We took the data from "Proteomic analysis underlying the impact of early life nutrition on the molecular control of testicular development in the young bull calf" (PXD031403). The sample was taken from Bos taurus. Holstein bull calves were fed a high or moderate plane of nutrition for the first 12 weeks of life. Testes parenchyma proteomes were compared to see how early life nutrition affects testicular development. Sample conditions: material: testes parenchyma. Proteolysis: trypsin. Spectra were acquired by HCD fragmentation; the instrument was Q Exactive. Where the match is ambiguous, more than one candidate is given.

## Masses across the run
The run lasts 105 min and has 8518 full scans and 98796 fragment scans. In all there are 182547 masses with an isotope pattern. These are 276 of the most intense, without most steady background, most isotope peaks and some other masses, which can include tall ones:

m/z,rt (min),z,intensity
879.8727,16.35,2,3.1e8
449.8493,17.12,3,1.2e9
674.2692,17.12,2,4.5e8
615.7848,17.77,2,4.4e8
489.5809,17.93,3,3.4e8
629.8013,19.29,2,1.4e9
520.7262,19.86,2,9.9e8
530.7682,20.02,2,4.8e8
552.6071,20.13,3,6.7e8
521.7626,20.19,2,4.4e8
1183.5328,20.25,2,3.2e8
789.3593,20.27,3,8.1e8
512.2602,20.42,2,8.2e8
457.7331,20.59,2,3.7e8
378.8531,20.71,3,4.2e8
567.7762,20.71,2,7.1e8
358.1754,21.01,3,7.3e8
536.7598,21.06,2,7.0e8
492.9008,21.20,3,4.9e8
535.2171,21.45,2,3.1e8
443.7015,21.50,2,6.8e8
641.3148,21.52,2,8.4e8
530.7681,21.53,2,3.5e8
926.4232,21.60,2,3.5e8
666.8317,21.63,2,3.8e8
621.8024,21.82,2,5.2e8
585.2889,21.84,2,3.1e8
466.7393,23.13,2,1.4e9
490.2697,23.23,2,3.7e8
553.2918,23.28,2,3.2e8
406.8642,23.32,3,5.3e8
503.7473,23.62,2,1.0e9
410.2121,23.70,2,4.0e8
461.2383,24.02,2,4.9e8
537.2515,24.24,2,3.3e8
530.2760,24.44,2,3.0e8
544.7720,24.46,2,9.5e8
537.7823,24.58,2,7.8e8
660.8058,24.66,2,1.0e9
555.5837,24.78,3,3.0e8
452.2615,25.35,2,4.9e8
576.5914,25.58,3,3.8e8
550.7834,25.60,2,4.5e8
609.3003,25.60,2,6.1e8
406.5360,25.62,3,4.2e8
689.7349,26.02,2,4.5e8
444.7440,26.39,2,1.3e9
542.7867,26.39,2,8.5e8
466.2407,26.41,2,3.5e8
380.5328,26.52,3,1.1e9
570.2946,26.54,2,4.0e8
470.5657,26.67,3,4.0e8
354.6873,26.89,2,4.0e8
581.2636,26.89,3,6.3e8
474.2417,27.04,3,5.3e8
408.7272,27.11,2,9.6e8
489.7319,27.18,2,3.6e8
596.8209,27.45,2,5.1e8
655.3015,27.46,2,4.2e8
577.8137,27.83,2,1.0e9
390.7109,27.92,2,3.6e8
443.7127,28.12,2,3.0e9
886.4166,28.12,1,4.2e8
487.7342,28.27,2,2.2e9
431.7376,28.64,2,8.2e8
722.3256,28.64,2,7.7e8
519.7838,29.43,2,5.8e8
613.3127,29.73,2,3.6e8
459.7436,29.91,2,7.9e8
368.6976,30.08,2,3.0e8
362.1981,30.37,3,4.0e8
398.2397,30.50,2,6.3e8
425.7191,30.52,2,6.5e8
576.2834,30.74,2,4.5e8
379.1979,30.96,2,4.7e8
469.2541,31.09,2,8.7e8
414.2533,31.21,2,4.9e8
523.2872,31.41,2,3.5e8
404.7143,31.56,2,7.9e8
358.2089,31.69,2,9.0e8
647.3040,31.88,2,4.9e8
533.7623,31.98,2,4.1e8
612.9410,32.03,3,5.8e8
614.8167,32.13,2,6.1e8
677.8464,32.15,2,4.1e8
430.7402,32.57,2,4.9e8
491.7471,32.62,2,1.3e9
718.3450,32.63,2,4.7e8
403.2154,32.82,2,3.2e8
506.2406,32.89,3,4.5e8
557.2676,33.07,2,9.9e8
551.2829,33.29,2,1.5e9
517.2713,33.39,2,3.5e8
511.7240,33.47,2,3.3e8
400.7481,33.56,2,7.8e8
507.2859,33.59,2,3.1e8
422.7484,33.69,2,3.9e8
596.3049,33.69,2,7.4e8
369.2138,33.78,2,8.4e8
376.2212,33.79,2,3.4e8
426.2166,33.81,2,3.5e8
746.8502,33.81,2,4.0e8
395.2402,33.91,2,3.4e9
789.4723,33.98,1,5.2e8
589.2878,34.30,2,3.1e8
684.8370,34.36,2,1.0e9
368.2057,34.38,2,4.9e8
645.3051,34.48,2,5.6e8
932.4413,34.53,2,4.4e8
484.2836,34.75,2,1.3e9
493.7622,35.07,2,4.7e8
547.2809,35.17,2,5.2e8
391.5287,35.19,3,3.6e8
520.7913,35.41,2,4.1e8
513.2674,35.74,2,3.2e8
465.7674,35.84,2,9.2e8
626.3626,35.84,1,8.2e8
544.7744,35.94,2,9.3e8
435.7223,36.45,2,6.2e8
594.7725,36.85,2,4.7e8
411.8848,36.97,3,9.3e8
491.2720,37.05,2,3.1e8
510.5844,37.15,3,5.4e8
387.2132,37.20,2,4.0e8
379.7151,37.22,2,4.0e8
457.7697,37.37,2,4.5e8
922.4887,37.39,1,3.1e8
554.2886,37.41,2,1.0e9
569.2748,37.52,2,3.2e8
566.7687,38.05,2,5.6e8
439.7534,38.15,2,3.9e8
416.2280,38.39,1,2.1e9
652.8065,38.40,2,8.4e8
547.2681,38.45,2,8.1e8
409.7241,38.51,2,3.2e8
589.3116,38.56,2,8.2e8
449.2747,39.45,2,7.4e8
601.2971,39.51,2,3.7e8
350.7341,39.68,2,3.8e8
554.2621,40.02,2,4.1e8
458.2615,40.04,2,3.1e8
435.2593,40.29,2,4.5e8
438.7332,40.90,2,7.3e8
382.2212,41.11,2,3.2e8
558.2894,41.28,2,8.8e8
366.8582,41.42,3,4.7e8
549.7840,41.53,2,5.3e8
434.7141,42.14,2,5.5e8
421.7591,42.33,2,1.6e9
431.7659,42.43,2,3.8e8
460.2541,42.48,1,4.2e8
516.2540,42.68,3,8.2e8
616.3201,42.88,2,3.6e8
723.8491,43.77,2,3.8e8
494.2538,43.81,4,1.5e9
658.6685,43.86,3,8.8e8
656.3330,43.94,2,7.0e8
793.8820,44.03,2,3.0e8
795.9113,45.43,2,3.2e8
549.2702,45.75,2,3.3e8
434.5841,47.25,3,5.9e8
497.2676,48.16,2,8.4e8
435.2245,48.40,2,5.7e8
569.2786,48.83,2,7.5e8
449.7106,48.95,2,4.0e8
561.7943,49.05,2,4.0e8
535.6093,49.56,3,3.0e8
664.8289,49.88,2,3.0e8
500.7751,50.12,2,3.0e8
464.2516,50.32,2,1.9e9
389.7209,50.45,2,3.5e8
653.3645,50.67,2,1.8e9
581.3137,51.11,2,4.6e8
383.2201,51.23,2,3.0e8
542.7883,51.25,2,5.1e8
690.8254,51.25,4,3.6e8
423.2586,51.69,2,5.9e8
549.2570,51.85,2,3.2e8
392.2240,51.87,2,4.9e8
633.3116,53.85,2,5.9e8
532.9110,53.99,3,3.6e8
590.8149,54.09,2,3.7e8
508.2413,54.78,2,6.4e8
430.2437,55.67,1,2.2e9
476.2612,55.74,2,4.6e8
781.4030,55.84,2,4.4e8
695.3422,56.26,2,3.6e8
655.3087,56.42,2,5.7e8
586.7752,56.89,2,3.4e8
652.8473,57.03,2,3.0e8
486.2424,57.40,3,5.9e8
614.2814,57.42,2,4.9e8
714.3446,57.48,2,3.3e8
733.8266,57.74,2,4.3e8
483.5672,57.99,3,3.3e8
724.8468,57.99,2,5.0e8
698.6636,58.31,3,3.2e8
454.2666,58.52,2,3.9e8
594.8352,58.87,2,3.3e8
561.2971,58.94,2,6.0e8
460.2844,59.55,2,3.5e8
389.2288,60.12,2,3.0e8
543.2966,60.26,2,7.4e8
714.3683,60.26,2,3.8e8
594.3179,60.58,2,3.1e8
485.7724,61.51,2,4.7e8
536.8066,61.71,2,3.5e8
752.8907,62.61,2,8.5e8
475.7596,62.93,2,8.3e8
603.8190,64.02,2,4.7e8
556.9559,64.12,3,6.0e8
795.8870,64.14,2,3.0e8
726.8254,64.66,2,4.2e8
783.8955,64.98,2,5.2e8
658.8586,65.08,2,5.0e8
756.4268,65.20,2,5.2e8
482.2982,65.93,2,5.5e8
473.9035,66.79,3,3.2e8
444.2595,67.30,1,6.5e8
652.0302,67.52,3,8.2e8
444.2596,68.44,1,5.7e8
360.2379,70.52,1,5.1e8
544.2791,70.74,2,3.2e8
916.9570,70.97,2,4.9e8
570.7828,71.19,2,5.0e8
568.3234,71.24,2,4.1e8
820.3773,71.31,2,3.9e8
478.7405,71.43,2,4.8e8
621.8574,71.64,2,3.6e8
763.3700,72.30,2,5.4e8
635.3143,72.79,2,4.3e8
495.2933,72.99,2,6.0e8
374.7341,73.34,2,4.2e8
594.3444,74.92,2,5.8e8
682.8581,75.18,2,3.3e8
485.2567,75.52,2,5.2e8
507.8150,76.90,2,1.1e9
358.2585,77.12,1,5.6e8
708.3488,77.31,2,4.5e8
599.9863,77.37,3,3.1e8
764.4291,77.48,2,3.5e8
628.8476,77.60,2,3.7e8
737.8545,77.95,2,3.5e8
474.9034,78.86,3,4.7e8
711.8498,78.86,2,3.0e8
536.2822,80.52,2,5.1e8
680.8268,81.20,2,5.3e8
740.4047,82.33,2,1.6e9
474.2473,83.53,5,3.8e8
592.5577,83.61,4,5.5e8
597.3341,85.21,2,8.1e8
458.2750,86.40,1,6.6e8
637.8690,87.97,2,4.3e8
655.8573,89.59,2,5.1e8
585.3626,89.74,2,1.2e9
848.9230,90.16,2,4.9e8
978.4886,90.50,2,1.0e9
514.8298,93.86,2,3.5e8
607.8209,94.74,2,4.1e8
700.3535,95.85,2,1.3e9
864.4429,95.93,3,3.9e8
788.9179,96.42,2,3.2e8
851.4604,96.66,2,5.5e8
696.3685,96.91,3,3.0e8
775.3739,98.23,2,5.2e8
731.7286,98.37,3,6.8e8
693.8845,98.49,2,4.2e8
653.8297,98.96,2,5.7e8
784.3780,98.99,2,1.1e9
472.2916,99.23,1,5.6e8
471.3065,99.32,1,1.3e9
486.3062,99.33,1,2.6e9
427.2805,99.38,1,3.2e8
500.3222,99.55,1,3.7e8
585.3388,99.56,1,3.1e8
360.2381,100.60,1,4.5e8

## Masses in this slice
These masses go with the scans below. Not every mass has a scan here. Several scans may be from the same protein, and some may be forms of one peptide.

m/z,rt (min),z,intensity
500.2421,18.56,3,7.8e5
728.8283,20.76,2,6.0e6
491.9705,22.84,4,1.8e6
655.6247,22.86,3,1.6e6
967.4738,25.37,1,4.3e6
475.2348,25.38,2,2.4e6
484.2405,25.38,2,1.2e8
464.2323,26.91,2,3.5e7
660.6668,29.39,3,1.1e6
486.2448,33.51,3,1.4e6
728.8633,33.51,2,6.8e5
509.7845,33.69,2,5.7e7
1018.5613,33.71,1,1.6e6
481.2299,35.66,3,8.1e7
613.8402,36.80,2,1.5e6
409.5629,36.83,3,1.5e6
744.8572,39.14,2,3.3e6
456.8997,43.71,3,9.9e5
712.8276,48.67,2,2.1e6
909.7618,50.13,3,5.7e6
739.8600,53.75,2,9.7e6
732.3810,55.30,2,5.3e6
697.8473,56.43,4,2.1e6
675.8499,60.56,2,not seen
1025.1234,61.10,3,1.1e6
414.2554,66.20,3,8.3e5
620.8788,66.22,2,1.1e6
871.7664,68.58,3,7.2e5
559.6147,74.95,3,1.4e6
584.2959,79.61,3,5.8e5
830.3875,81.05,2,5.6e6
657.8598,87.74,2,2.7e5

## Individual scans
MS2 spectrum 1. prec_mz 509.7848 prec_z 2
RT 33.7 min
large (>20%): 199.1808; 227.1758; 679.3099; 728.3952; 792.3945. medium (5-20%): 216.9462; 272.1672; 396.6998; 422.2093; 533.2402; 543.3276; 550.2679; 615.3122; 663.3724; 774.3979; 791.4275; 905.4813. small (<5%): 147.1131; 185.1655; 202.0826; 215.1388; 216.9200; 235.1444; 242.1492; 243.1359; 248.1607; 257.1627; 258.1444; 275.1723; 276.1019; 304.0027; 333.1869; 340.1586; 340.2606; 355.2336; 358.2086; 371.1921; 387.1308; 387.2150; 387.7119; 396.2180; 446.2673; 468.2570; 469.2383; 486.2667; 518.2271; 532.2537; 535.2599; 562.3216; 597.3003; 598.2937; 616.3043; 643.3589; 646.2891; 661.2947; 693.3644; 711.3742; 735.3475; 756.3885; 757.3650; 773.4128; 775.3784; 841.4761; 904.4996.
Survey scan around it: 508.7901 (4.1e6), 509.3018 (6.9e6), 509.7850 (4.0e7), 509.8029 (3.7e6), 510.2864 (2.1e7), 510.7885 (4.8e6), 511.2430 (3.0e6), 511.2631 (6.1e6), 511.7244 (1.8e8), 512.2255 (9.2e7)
Best match: LILEQM(ox)QK
Match confidence: 0.99
Labelled peaks: y1 147.1131, y2 275.1723, y3 422.2093, y4 550.2679, y5 679.3099, y5^2+ 340.1586, y6 792.3945, y6^2+ 396.6998, y7 905.4813, b2 227.1758, b3 340.2606, y2-H2O 257.1627, y2-NH3 258.1444, y3-CH4SO 358.2086, y4-CH4SO 486.2667, y4-H2O 532.2537, y4-NH3 533.2402, y5-CH4SO 615.3122, y5-H2O 661.2947, y6-CH4SO 728.3952, y7-CH4SO 841.4761, a2 199.1808, internal-LE-CO 215.1388, internal-LE 243.1359, internal-QM(ox) 276.1019, internal-LEQ 371.1921, internal-LEQM(ox) 518.2271

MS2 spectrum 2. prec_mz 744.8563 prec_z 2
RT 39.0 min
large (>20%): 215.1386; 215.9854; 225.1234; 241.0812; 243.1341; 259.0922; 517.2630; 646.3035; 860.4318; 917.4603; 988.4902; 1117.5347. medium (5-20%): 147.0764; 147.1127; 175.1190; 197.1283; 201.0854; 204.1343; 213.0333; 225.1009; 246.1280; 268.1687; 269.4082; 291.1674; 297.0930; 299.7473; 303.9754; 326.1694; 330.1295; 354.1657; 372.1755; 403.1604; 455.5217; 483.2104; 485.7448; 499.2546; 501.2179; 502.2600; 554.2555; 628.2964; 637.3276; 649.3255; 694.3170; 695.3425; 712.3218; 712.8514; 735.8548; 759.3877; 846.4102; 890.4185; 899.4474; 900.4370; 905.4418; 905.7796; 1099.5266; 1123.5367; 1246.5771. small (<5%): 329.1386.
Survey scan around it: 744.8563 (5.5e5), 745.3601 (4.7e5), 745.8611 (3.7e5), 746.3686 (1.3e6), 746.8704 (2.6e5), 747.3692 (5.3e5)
Best match: ELEEAGTLEPESGK
Match confidence: 0.99
Labelled peaks: y1 147.1127, y2 204.1343, y3 291.1674, y5 517.2630, y6 646.3035, y7 759.3877, y8 860.4318, y9 917.4603, y10 988.4902, y11 1117.5347, y12 1246.5771, b2 243.1341, b3 372.1755, b4 501.2179, y5-H2O 499.2546, y6-H2O 628.2964, y9-H2O 899.4474, y9-NH3 900.4370, y10-H2O^2+ 485.7448, y11-H2O 1099.5266, b2-H2O 225.1234, b3-H2O 354.1657, b4-H2O 483.2104, b7-H2O 712.3218, a2 215.1386, p-H2O^2+ 735.8548, internal-EA 201.0854, internal-EE-H2O 241.0812, internal-EE 259.0922, internal-EEA 330.1295

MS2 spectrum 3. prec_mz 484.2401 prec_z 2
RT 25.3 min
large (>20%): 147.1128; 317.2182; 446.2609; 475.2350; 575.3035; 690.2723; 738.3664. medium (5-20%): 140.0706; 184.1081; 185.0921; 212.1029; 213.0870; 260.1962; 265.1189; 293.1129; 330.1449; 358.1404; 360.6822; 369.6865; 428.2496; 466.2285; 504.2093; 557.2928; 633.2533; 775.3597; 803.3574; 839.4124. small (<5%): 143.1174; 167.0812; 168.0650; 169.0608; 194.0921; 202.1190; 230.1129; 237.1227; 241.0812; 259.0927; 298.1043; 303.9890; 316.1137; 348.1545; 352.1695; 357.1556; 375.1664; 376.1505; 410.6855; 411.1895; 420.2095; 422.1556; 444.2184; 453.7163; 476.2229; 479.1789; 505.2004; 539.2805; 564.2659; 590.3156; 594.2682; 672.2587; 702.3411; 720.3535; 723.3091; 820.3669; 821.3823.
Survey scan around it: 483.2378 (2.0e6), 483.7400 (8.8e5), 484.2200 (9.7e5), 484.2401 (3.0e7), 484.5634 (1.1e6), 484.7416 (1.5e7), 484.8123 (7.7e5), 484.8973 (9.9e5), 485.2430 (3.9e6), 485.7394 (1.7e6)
Best match: QTYEEGLK
Match confidence: 0.99
Labelled peaks: y1 147.1128, y2 260.1962, y3 317.2182, y4 446.2609, y5 575.3035, y6 738.3664, y6^2+ 369.6865, y7 839.4124, y7^2+ 420.2095, b2 230.1129, y4-H2O 428.2496, y5-H2O 557.2928, y6-H2O 720.3535, y6-H2O^2+ 360.6822, b2-H2O 212.1029, b2-NH3 213.0870, b3-H2O 375.1664, b3-NH3 376.1505, b4-H2O 504.2093, b5-H2O 633.2533, b6-H2O 690.2723, b7-H2O 803.3574, a2 202.1190, p-H2O^2+ 475.2350, internal-TY-CO 237.1227, internal-EE-H2O 241.0812, internal-EE 259.0927, internal-TY 265.1189, internal-YE 293.1129, internal-EEG-H2O 298.1043, internal-EEG 316.1137, internal-YEE 422.1556, internal-YEEG 479.1789

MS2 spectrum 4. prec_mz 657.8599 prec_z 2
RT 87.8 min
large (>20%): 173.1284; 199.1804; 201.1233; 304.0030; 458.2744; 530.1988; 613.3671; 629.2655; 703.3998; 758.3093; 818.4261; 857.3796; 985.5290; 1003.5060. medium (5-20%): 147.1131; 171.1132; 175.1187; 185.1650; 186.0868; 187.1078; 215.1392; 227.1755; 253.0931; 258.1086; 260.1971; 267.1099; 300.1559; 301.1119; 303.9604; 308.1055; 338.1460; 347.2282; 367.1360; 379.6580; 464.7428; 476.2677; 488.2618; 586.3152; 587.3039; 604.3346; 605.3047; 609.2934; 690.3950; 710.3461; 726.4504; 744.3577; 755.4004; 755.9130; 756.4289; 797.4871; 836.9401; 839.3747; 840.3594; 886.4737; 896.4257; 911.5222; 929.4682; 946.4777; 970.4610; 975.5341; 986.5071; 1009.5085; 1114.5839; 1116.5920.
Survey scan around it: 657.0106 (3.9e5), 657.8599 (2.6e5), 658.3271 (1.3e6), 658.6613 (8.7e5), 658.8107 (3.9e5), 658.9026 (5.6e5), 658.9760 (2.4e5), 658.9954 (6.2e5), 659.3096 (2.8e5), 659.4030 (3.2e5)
Best match: SLEGMALPLEVR
Match confidence: 0.75
Other possibilities: none of these 0.25
Labelled peaks: y1 175.1187, y5 613.3671, y6 726.4504, y7 797.4871, y10 1114.5839, b2 201.1233, a2 173.1284

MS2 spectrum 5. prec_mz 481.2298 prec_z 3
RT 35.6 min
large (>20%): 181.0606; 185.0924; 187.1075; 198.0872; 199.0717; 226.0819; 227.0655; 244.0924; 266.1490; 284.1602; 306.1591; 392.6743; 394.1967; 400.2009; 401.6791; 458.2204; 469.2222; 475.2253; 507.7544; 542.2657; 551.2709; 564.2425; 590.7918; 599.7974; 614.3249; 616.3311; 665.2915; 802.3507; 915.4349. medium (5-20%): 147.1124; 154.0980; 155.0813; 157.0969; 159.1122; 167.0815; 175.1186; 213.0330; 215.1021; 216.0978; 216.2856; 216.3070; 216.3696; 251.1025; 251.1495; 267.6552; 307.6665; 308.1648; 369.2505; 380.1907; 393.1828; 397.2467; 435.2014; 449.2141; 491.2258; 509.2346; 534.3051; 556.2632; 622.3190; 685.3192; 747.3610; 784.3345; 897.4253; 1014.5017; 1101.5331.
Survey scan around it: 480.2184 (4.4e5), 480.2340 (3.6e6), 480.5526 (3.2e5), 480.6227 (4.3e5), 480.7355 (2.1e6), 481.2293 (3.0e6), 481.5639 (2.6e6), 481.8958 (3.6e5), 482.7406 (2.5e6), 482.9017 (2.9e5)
Best match: QDPSVLHTEEMR
Match confidence: 0.99
Labelled peaks: y1 175.1186, y2 306.1591, y3 435.2014, y4 564.2425, y5 665.2915, y6 802.3507, y6^2+ 401.6791, y7 915.4349, y7^2+ 458.2204, y8 1014.5017, y8^2+ 507.7544, y9 1101.5331, y9^2+ 551.2709, y10^2+ 599.7974, y10^3+ 400.2009, b2 244.0924, y6-H2O 784.3345, y6-H2O^2+ 392.6743, y7-H2O 897.4253, y7-H2O^2+ 449.2141, y9-H2O^2+ 542.2657, y10-H2O^2+ 590.7918, b2-H2O 226.0819, b2-NH3 227.0655, b5-H2O 509.2346, b6-H2O 622.3190, b7-H2O^2+ 380.1907, a2 216.0978, p-H2O^3+ 475.2253, internal-PS-CO 157.0969, internal-SV-CO 159.1122, internal-PS-H2O 167.0815, internal-PS 185.0924, internal-SV 187.1075, internal-LH 251.1495, internal-PSV-H2O 266.1490, internal-PSV 284.1602, internal-PSVL 397.2467, internal-PSVLH 534.3051

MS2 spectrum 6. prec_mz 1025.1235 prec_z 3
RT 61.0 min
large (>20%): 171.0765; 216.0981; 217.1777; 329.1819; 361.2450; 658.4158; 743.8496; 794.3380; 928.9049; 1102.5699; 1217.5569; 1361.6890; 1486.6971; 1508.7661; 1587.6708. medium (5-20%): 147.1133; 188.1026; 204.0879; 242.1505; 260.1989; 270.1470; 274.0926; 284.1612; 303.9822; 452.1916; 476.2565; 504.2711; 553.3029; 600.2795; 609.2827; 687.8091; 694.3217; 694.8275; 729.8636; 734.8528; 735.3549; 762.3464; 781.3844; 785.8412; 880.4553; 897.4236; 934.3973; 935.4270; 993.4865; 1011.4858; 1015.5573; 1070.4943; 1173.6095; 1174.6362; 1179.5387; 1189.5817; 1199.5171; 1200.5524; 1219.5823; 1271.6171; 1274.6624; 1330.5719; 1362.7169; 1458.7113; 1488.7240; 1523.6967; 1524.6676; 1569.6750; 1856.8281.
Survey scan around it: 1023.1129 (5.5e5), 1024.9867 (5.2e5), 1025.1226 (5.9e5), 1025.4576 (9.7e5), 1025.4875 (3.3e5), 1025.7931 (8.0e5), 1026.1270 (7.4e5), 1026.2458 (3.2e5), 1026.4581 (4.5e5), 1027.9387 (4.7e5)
Best match: GHP(ox)GSP(ox)GPAGSP(ox)GLP(ox)GVP(ox)GSMGDM(ox)VNYDEIK
Match confidence: 0.20
Other possibilities: GHP(ox)GSP(ox)GPAGSP(ox)GLP(ox)GVP(ox)GSM(ox)GDMVNYDEIK 0.15; none of these 0.65
Labelled peaks (best match): y1 147.1133, y2 260.1989, y4 504.2711, y6 781.3844, y7 880.4553, y10 1199.5171, y11 1330.5719, y14 1587.6708, y14^2+ 794.3380, y17 1856.8281, y17^2+ 928.9049, y20^2+ 1070.4943, b5 452.1916, b11 934.3973, b14 1217.5569, b14^2+ 609.2827, b16^2+ 694.3217, b17 1486.6971, b17^2+ 743.8496, y14-H2O 1569.6750, b14-H2O^2+ 600.2795, b17-H2O^2+ 734.8528, a17 1458.7113, internal-P(ox)G 171.0765, internal-AGS 216.0981, internal-P(ox)GV 270.1470, internal-P(ox)GL 284.1612, internal-P(ox)GLP(ox)GV 553.3029, b16^2+ M+1 694.8275, b17-H2O^2+ M+1 735.3549

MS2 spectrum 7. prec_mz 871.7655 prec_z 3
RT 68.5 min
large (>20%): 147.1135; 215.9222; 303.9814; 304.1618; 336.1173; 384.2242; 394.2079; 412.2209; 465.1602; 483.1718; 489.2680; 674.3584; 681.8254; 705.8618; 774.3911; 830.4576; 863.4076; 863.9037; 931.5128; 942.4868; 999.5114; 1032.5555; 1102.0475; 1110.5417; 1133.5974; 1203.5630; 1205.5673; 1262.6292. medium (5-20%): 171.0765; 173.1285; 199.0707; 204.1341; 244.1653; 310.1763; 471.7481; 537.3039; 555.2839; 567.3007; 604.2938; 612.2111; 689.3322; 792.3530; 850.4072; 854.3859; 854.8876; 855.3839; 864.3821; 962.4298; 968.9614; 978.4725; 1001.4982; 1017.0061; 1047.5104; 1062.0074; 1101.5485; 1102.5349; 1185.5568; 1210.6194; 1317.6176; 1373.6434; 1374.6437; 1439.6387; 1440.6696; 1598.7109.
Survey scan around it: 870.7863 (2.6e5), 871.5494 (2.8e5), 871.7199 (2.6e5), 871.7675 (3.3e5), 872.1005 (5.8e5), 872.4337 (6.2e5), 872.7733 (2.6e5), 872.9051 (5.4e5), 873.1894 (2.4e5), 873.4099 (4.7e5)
Best match: GPSGLP(ox)GPP(ox)GPP(ox)GSP(ox)GIQGPAGLDGLDGK
Match confidence: 0.30
Other possibilities: none of these 0.70
Labelled peaks: y1 147.1135, y2 204.1341, y5 489.2680, y6 604.2938, y8 774.3911, y10 942.4868, y10^2+ 471.7481, y11 999.5114, y15^2+ 705.8618, y24^2+ 1101.5485, b5 412.2209, b14 1203.5630, b16 1373.6434, y12-NH3 1110.5417, y12-H2O^2+ 555.2839, b5-H2O 394.2079, b14-H2O 1185.5568, a5 384.2242, y24^2+ M+1 1102.0475, b16 M+1 1374.6437

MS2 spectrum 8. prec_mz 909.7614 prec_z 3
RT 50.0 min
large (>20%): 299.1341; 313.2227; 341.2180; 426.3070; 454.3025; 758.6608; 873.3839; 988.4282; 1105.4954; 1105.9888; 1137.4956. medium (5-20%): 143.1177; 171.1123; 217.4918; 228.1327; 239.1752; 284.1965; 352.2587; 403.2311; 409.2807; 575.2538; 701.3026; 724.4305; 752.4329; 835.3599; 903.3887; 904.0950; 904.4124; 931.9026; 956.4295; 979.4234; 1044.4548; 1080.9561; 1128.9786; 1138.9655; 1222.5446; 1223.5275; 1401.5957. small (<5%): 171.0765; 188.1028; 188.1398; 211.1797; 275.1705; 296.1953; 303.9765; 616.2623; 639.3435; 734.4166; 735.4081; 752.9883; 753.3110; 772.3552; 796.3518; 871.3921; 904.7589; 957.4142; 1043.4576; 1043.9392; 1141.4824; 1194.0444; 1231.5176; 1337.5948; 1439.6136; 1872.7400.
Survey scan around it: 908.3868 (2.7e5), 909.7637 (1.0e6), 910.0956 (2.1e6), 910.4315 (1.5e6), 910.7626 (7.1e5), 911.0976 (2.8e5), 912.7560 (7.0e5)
Best match: GLLGLP(ox)GQP(ox)GPP(ox)GHP(ox)GPP(ox)GEP(ox)GM(ox)DGAAGK
Match confidence: 0.65
Other possibilities: none of these 0.35
Labelled peaks: y3 275.1705, y5 403.2311, y9 835.3599, y13 1231.5176, y13^2+ 616.2623, y15 1401.5957, y15^2+ 701.3026, y19^2+ 903.3887, y20^2+ 931.9026, y21^2+ 988.4282, y23^2+ 1080.9561, y24^2+ 1137.4956, y25^2+ 1194.0444, y26^2+ 1222.5446, b2 171.1123, b3 284.1965, b4 341.2180, b5 454.3025, b8 752.4329, b23^2+ 1105.4954, y15-CH4SO 1337.5948, y19-CH4SO^2+ 871.3921, y21-CH4SO^2+ 956.4295, y21-H2O^2+ 979.4234, y22-H2O^2+ 1043.4576, y22-NH3^2+ 1043.9392, y24-NH3^2+ 1128.9786, b8-H2O 734.4166, b8-NH3 735.4081, a2 143.1177, a4 313.2227, a5 426.3070, a8 724.4305, p-NH3^3+ 904.0950, internal-P(ox)G 171.0765, internal-P(ox)GQ 299.1341, internal-P(ox)GPP(ox)GH 575.2538, b23^2+ M+1 1105.9888

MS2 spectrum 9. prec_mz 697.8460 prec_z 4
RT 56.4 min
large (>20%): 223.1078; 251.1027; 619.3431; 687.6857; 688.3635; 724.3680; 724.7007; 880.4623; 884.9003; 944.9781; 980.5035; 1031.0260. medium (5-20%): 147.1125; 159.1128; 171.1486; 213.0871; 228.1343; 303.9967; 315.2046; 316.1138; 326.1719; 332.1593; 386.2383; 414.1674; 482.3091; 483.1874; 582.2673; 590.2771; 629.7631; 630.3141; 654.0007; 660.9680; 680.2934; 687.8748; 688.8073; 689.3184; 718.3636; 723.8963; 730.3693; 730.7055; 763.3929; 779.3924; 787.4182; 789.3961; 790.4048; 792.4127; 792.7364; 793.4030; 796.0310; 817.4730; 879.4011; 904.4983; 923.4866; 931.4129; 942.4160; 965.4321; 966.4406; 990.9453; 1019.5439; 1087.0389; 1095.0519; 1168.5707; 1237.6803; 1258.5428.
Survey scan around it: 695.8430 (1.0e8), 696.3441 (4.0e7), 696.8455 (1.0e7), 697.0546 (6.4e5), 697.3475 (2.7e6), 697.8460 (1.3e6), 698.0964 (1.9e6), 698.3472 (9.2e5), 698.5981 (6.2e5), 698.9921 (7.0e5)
Best match: SYYSVQTAEWQAHPVHSPHTPLPR
Match confidence: 0.99
Labelled peaks: y4 482.3091, y7 817.4730, y8 904.4983, y11 1237.6803, y11^2+ 619.3431, y12^2+ 687.8748, y14^2+ 787.4182, y15^2+ 880.4623, y16^2+ 944.9781, y17^2+ 980.5035, y17^3+ 654.0007, y18^2+ 1031.0260, y18^3+ 687.6857, y19^2+ 1095.0519, y19^3+ 730.3693, y20^3+ 763.3929, y21^3+ 792.4127, b2 251.1027, b3 414.1674, b4-H2O 483.1874, a2 223.1078, internal-VQ 228.1343, y19^3+ M+1 730.7055
Further peaks fit a co-eluting peptide: IPDPDAVKPDDWDEDAPAK/3 at m/z 698.66, with y1 147.1125, y3 315.2046, b3 326.1719, y4 386.2383, y6 630.3141, y8 931.4129

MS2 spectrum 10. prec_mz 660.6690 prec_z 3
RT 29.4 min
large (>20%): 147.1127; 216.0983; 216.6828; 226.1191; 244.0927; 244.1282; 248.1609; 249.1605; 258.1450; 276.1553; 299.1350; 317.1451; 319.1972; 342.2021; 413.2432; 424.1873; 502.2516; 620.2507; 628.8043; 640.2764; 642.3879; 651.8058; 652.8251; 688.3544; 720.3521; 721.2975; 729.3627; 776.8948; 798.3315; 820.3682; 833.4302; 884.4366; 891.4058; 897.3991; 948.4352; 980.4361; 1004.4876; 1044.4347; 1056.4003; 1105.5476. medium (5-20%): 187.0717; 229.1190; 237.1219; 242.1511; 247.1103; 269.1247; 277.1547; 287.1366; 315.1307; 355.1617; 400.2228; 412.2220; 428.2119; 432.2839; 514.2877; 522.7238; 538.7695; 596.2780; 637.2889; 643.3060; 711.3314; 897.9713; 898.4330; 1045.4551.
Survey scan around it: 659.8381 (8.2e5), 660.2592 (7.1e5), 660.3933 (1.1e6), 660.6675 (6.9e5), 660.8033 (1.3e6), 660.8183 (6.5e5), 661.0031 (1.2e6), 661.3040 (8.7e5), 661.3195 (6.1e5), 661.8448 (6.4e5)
Best match: ADGALLP(ox)GHAVGAM(ox)GKPEEK
Match confidence: 0.40
Other possibilities: none of these 0.60
Labelled peaks: y1 147.1127, y2 276.1553, y4 502.2516, y14^2+ 720.3521, y15^2+ 776.8948, y16^2+ 833.4302, b2 187.0717, b3 244.0927, b4 315.1307, b5 428.2119, y2-H2O 258.1450, y14-CH4SO^2+ 688.3544, a3 216.0983, a4 287.1366, internal-GAL 242.1511, internal-GKPE 412.2220

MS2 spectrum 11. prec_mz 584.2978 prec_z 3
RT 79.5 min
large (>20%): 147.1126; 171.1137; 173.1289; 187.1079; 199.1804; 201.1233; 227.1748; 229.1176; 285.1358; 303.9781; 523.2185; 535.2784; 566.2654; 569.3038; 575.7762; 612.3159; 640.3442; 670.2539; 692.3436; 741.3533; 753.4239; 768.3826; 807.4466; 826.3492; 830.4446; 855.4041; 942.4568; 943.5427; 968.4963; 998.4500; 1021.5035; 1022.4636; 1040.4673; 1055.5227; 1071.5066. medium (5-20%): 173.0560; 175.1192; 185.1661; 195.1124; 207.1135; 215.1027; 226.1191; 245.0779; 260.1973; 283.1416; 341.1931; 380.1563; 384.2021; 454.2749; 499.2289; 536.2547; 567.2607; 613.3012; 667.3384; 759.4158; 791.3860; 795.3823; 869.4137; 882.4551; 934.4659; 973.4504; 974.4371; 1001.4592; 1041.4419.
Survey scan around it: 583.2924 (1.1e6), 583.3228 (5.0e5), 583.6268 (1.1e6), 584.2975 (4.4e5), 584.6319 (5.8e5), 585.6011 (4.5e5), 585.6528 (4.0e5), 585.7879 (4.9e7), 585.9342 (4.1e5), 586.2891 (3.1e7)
Best match: FHVDLEQELADLHGK
Match confidence: 0.99
Labelled peaks: y1 147.1126, y3 341.1931, y4 454.2749, y5 569.3038, y6 640.3442, y7 753.4239, y8 882.4551, b2 285.1358, b3 384.2021, b4 499.2289, b5 612.3159, b6 741.3533, b7 869.4137, b8 998.4500, y2-NH3 187.1079
Further peaks fit a co-eluting peptide: FSELWMVEK/2 at m/z 584.79, with y5 692.3436, y7 934.4659, y8 1021.5035, b8 1022.4636

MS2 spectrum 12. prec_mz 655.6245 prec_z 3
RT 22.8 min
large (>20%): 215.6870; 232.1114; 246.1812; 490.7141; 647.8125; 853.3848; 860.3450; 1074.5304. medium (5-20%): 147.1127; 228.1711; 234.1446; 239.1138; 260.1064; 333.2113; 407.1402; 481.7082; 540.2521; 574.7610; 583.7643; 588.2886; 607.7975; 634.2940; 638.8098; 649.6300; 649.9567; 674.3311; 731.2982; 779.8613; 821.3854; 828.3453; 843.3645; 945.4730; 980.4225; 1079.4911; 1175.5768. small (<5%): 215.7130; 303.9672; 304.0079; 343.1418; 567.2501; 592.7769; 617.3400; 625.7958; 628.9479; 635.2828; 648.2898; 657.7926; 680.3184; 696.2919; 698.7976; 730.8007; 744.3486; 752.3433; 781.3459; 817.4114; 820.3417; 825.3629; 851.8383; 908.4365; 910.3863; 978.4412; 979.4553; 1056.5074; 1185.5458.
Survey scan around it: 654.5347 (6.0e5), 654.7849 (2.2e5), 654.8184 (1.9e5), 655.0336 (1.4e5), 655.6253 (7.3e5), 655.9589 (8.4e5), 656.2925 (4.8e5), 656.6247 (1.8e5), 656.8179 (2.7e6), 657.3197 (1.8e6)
Best match: C(cam)VM(ox)AQYNRHDSPEDVK
Match confidence: 0.90
Labelled peaks: y1 147.1127, y2 246.1812, y6 674.3311, y11^2+ 680.3184, y12^2+ 744.3486, y13^2+ 779.8613, y14^2+ 853.3848, b2 260.1064, b3 407.1402, b14^2+ 860.3450, y2-H2O 228.1711, y14-CH4SO^2+ 821.3854, b3-CH4SO 343.1418, b14-NH3^2+ 851.8383, a2 232.1114, p-CH4SO^3+ 634.2940

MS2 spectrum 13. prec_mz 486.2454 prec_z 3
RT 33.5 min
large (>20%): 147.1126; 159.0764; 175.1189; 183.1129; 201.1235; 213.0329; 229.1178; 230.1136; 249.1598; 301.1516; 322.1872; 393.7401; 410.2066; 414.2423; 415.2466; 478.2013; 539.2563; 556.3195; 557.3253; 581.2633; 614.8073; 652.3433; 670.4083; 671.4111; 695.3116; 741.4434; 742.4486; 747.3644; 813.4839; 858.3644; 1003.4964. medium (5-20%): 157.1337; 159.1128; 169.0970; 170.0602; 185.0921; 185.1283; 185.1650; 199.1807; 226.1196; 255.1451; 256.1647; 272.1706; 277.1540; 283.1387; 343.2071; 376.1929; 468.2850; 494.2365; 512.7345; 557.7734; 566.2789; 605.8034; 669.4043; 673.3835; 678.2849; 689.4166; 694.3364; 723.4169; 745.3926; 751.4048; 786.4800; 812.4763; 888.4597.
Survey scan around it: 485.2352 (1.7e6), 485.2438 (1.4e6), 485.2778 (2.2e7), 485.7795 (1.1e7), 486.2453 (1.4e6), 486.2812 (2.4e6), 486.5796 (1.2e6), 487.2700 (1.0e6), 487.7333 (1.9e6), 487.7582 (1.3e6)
Best match: LDPQN(deam)HVLYSNR
Match confidence: 0.90
Other possibilities: LDPQ(deam)NHVLYSNR 0.05
Labelled peaks (best match): y1 175.1189, y3 376.1929, y4 539.2563, y5 652.3433, y6 751.4048, y7 888.4597, y8 1003.4964, y9^2+ 566.2789, y10^2+ 614.8073, y10^3+ 410.2066, b2 229.1178, y9-NH3^2+ 557.7734, y10-H2O^2+ 605.8034, a2 201.1235

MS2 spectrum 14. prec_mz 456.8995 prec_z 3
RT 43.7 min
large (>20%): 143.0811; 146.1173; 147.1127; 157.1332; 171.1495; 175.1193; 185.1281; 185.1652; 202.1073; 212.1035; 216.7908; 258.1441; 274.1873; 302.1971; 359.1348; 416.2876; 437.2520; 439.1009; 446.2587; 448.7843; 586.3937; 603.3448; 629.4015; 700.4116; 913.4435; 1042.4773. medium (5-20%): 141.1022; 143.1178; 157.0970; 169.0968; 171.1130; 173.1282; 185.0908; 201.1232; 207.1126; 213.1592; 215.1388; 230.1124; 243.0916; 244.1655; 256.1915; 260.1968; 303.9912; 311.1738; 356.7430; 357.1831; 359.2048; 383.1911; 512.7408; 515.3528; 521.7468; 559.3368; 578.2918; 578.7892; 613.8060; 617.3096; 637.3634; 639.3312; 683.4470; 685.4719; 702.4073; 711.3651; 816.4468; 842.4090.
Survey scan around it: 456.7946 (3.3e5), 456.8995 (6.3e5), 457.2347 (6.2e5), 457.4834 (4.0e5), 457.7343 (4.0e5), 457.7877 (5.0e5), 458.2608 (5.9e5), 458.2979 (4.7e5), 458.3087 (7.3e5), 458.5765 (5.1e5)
Best match: AAALEAMK(cam)DYTK
Match confidence: 0.35
Other possibilities: none of these 0.65
Labelled peaks: y1 147.1127, y5 711.3651, y6 842.4090, y7 913.4435, y8 1042.4773, y8^2+ 521.7468, y9^2+ 578.2918, y10^2+ 613.8060, b2 143.0811, y8-H2O^2+ 512.7408, y9^2+ M+1 578.7892

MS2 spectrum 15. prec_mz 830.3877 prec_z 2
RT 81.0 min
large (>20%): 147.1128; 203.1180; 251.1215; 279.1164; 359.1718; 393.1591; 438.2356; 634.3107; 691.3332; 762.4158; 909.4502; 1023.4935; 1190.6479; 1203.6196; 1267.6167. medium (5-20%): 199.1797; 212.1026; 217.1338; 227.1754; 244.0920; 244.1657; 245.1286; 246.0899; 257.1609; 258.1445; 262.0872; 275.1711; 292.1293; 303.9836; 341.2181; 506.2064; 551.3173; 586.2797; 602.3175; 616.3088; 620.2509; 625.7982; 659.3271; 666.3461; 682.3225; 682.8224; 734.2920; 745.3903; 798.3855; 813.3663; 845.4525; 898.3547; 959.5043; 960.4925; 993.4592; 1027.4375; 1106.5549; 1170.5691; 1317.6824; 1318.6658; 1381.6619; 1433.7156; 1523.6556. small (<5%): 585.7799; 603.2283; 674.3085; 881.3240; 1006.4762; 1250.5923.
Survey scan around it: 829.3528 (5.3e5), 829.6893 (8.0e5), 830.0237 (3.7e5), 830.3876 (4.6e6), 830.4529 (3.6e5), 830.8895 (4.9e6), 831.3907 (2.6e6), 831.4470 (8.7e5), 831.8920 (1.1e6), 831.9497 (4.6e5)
Best match: FMNPFNM(ox)PNLYQK
Match confidence: 0.99
Labelled peaks: y1 147.1128, y2 275.1711, y3 438.2356, y4 551.3173, y6 762.4158, y7 909.4502, y8 1023.4935, y9 1170.5691, y9^2+ 585.7799, y10 1267.6167, y10^2+ 634.3107, y11 1381.6619, y11^2+ 691.3332, b2 279.1164, b3 393.1591, b7 898.3547, y2-H2O 257.1609, y2-NH3 258.1445, y6-NH3 745.3903, y7-CH4SO 845.4525, y8-NH3 1006.4762, y10-CH4SO 1203.6196, y10-NH3 1250.5923, y10-NH3^2+ 625.7982, y11-NH3^2+ 682.8224, b5-NH3 620.2509, b6-NH3 734.2920, b7-NH3 881.3240, a2 251.1215, p-CH4SO^2+ 798.3855, internal-NP 212.1026, internal-PF-CO 217.1338, internal-PF 245.1286, internal-MN 246.0899, internal-NM(ox) 262.0872, internal-YQ 292.1293, internal-NPF 359.1718, internal-PFNM(ox) 506.2064, internal-PNLYQ 616.3088, y9^2+ M+1 586.2797

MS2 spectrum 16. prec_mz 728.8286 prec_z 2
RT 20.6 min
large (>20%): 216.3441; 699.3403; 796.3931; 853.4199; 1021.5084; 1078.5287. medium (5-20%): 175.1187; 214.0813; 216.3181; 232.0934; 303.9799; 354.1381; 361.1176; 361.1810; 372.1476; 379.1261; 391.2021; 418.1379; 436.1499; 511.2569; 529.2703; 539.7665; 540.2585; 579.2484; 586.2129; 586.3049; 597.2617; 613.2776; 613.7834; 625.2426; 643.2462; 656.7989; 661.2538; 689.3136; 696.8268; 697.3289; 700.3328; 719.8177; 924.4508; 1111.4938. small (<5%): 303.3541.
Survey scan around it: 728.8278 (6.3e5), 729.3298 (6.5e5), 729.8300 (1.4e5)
Best match: SGSM(ox)GPAGPP(ox)GPAGER
Match confidence: 0.70
Other possibilities: none of these 0.30
Labelled peaks: y1 175.1187, y3 361.1810, y5 529.2703, y6 586.3049, y7 699.3403, y8 796.3931, y9 853.4199, y10 924.4508, y11 1021.5084, y11^2+ 511.2569, y12 1078.5287, y12^2+ 539.7665, y13^2+ 613.2776, y14^2+ 656.7989, b3 232.0934, b4 379.1261, b5 436.1499, b8 661.2538, b3-H2O 214.0813, b4-H2O 361.1176, b5-CH4SO 372.1476, b5-H2O 418.1379, b8-CH4SO 597.2617, b8-H2O 643.2462, p-CH4SO^2+ 696.8268, p-H2O^2+ 719.8177, y13^2+ M+1 613.7834, p-CH4SO^2+ M+1 697.3289

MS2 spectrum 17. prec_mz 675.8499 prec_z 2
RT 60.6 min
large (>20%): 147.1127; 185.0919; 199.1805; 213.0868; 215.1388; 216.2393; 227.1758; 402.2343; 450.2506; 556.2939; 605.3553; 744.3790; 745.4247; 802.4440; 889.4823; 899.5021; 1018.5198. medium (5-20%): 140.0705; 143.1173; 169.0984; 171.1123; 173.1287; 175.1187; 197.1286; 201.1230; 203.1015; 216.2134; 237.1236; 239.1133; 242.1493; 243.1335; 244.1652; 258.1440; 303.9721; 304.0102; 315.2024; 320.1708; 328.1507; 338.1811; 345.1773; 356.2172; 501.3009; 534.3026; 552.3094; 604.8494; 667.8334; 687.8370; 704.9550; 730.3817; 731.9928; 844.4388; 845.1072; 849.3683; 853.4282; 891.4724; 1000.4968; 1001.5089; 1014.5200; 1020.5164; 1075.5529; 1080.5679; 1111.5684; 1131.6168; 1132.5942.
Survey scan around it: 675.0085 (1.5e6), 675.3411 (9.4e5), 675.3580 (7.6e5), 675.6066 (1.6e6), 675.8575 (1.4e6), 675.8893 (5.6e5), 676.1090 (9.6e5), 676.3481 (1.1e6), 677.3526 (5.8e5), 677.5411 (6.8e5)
Best match: unidentified

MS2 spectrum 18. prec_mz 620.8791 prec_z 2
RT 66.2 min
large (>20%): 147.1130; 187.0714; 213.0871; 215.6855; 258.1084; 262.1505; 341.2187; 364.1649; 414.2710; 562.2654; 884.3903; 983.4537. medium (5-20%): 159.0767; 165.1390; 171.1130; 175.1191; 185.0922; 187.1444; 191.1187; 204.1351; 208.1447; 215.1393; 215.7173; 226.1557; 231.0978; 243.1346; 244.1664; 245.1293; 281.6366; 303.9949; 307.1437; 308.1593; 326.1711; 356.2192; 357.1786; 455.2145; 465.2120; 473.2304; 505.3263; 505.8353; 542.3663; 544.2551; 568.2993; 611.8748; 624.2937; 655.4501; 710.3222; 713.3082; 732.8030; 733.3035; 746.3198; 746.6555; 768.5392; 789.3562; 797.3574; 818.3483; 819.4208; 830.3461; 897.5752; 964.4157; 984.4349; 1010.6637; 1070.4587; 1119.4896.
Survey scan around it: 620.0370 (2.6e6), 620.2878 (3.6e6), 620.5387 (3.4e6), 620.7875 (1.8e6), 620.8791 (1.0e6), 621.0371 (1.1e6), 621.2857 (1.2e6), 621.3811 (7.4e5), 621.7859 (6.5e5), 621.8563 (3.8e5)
Best match: ETLELLKPIGK
Match confidence: 0.99
Labelled peaks: y1 147.1130, y2 204.1351, y4 414.2710, y5 542.3663, y6 655.4501, y7 768.5392, y8 897.5752, y9 1010.6637, y9^2+ 505.8353, b2 231.0978, b4 473.2304, b2-H2O 213.0871, b3-H2O 326.1711, b4-H2O 455.2145, b5-H2O 568.2993, p-H2O^2+ 611.8748, internal-LEL 356.2192

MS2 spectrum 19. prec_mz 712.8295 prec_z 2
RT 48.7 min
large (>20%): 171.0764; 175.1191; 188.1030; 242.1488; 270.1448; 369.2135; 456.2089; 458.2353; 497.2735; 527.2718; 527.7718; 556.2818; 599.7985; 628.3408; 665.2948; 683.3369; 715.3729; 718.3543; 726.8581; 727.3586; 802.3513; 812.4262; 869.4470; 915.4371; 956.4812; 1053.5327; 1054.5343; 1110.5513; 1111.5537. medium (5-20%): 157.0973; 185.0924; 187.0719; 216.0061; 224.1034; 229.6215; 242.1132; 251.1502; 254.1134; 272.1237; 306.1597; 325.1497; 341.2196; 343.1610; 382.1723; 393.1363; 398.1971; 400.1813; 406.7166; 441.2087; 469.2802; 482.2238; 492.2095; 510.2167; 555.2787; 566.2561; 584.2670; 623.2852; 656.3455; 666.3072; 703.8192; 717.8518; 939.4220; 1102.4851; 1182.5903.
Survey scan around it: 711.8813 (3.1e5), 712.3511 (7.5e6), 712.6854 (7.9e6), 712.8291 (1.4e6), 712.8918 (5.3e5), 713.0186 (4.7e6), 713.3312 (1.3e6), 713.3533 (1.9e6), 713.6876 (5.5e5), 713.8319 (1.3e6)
Against scan 5, the neutral mass is about 17.02 Da lighter. The peaks in common include that scan's y1, y2, y5, y6, y7 and y10^2+.
Best match: (pyro)-QDPSVLHTEEMR
Match confidence: 0.85
Other possibilities: (pyro)-QDSPVLHTEEMR 0.05
Labelled peaks (best match): y1 175.1191, y2 306.1597, y5 665.2948, y6 802.3513, y7 915.4371, y10^2+ 599.7985, b5 510.2167, b4-H2O 393.1363, b5-H2O 492.2095, a5 482.2238, p-H2O^2+ 703.8192

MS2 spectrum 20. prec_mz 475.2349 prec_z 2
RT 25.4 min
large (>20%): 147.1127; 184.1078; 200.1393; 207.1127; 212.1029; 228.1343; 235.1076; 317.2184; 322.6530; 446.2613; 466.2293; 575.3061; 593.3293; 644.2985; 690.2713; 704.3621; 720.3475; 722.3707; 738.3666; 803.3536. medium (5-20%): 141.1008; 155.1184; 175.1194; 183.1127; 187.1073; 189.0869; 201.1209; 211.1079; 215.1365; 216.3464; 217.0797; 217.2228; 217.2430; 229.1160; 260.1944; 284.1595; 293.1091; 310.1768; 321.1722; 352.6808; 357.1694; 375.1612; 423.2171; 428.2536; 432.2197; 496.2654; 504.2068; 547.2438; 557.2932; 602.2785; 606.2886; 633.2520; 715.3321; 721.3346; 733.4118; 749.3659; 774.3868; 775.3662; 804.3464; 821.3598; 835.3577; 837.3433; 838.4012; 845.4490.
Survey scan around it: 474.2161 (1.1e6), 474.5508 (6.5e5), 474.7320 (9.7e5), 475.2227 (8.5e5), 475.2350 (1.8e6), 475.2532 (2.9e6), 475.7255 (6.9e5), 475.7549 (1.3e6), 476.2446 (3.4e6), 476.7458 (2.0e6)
Against scan 3, this peptide measures about 18.01 Da lighter. Recurring here: that scan's y1, y2, y3, y4, y5 and y6. Shifted by that mass: scan 3's b2 to 212.1029.
Best match: QT(-h2o)YEEGLK
Match confidence: 0.85
Other possibilities: none of these 0.15
Labelled peaks: y1 147.1127, y2 260.1944, y3 317.2184, y4 446.2613, y5 575.3061, y6 738.3666, b2 212.1029, b3 375.1612, b4 504.2068, b5 633.2520, b6 690.2713, b7 803.3536, y4-H2O 428.2536, y5-H2O 557.2932, y6-NH3 721.3346, a2 184.1078, a7 775.3662, p-H2O^2+ 466.2293

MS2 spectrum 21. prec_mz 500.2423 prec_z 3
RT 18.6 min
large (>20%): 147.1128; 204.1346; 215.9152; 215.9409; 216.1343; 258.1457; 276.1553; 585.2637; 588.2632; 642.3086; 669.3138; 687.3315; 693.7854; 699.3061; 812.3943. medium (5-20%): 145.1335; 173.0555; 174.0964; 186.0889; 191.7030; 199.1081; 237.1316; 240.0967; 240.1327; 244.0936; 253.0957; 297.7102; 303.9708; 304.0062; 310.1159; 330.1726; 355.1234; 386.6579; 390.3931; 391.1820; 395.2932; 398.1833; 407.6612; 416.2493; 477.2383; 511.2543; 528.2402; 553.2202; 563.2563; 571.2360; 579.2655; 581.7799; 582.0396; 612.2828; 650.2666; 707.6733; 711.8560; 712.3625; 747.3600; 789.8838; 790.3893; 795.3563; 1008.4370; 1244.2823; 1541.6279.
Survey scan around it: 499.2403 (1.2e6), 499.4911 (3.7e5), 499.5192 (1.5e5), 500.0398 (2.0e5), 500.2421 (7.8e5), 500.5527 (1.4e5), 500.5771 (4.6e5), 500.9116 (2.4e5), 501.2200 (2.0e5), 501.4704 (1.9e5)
Best match: SKEDQVLNGHDEK
Match confidence: 0.99
Labelled peaks: y1 147.1128, y2 276.1553, y3 391.1820, y4 528.2402, y5 585.2637, y6 699.3061, y7 812.3943, b2 216.1343, b5 588.2632, b6 687.3315, b11^2+ 612.2828, y2-H2O 258.1457, y7-NH3 795.3563, y7-NH3^2+ 398.1833, y9-H2O^2+ 511.2543, b2-NH3 199.1081, b5-NH3 571.2360, b6-H2O 669.3138, b9-H2O^2+ 477.2383, internal-DQ 244.0936, internal-GHD 310.1159

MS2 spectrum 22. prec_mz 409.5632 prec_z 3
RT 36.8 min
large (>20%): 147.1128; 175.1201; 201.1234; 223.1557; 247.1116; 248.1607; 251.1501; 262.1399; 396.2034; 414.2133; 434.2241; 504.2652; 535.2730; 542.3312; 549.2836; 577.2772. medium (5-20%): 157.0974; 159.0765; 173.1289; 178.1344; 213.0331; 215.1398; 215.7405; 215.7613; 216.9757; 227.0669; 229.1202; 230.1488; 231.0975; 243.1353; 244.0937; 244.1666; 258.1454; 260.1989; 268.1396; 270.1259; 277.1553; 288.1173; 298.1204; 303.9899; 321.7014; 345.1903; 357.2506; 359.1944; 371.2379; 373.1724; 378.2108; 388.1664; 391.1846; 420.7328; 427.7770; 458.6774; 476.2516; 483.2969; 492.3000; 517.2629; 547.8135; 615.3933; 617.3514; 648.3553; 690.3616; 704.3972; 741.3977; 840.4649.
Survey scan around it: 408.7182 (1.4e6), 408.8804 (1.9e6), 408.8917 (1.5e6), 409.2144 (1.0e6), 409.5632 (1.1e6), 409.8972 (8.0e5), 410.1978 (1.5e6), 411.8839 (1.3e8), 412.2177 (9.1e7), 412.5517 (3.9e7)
Best match: DQEIVRPLEK
Match confidence: 0.90
Labelled peaks: y1 147.1128, y5^2+ 321.7014, y6^2+ 371.2379, y7^2+ 427.7770, y8^2+ 492.3000, b2 244.0937, b6 741.3977, y2-H2O 258.1454, y8-H2O^2+ 483.2969, y9-NH3^2+ 547.8135, b2-NH3 227.0669

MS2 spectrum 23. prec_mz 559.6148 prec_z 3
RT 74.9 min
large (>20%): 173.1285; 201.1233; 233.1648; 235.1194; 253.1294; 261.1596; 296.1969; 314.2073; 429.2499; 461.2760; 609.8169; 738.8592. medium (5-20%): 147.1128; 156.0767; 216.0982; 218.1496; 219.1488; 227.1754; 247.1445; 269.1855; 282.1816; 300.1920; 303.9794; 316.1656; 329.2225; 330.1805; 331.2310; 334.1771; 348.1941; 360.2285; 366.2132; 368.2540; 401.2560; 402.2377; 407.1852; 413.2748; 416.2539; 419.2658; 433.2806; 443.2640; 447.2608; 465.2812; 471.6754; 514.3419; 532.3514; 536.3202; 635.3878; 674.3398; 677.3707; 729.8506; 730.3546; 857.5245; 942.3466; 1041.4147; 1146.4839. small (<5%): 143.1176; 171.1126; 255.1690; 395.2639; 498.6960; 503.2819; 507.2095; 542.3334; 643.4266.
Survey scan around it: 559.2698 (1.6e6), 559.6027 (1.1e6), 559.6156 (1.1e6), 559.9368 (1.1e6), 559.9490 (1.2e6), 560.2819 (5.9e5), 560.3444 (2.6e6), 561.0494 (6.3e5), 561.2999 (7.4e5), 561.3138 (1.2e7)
Best match: SLEEPREFWGDIAK
Match confidence: 0.99
Labelled peaks: y1 147.1128, y2 218.1496, y3 331.2310, y5 503.2819, y10^2+ 609.8169, y11^2+ 674.3398, y12^2+ 738.8592, b2 201.1233, y3-NH3 314.2073, y12-H2O^2+ 729.8506, a2 173.1285, y12-H2O^2+ M+1 730.3546

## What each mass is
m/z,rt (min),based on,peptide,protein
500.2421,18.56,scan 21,SKEDQVLNGHDEK,PAIP2B
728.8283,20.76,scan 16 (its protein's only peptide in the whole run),SGSM(ox)GPAGPP(ox)GPAGER (uncertain),"COL16A1, if the peptide is right (rests on one peptide)"
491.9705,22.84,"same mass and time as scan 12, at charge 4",C(cam)VM(ox)AQYNRHDSPEDVK,STIP1
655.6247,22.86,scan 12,C(cam)VM(ox)AQYNRHDSPEDVK,STIP1
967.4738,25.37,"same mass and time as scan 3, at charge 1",QTYEEGLK,STIP1
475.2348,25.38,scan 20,QT(-h2o)YEEGLK,STIP1
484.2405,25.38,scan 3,QTYEEGLK,STIP1
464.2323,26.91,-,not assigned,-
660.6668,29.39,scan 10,ADGALLP(ox)GHAVGAM(ox)GKPEEK (only a guess),"SLC38A10, if the peptide is right"
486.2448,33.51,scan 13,LDPQN(deam)HVLYSNR (site uncertain),STIP1
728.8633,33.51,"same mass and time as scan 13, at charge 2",LDPQN(deam)HVLYSNR (site uncertain),STIP1
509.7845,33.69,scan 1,LILEQM(ox)QK,STIP1
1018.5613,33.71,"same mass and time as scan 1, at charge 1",LILEQM(ox)QK,STIP1
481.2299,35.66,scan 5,QDPSVLHTEEMR,ST13
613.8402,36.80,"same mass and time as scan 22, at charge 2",DQEIVRPLEK,NES
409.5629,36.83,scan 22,DQEIVRPLEK,NES
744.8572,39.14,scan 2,ELEEAGTLEPESGK,NES
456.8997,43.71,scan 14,AAALEAMK(cam)DYTK (only a guess),"STIP1, if the peptide is right"
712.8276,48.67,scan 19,(pyro)-QDPSVLHTEEMR,ST13
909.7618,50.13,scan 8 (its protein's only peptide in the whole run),GLLGLP(ox)GQP(ox)GPP(ox)GHP(ox)GPP(ox)GEP(ox)GM(ox)DGAAGK (uncertain),"COL16A1, if the peptide is right (rests on one peptide)"
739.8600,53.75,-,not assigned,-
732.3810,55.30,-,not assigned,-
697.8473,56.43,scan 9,SYYSVQTAEWQAHPVHSPHTPLPR,PCYOX1L
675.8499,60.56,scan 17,not assigned,-
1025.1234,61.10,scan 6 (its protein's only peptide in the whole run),GHP(ox)GSP(ox)GPAGSP(ox)GLP(ox)GVP(ox)GSMGDM(ox)VNYDEIK (only a guess),"COL16A1, if the peptide is right (rests on one peptide)"
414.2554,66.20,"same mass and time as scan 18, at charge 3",ETLELLKPIGK,NES
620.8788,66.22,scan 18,ETLELLKPIGK,NES
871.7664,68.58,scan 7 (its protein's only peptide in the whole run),GPSGLP(ox)GPP(ox)GPP(ox)GSP(ox)GIQGPAGLDGLDGK (only a guess),"COL16A1, if the peptide is right (rests on one peptide)"
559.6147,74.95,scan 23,SLEEPREFWGDIAK,ACSS2
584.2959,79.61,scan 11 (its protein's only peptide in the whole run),FHVDLEQELADLHGK,ALAS1 (rests on one peptide)
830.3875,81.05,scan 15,FMNPFNM(ox)PNLYQK,STIP1
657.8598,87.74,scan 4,SLEGMALPLEVR (uncertain),"DIP2C, if the peptide is right"

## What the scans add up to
- Scans 1, 3, 12, 13, 15 and 20: 5 peptides of Stress-induced-phosphoprotein 1 (STIP1, Q3ZBZ8). These scans cover residues 33-44, 93-100, 124-136, 471-486 and 506-513 of its 543 residues. Scan 14 may belong here too.
- Scans 2, 18 and 22: 3 peptides of Nestin (NES, A0AAA9SDR8). These scans cover residues 619-629, 980-989 and 1313-1326 of its 1787 residues.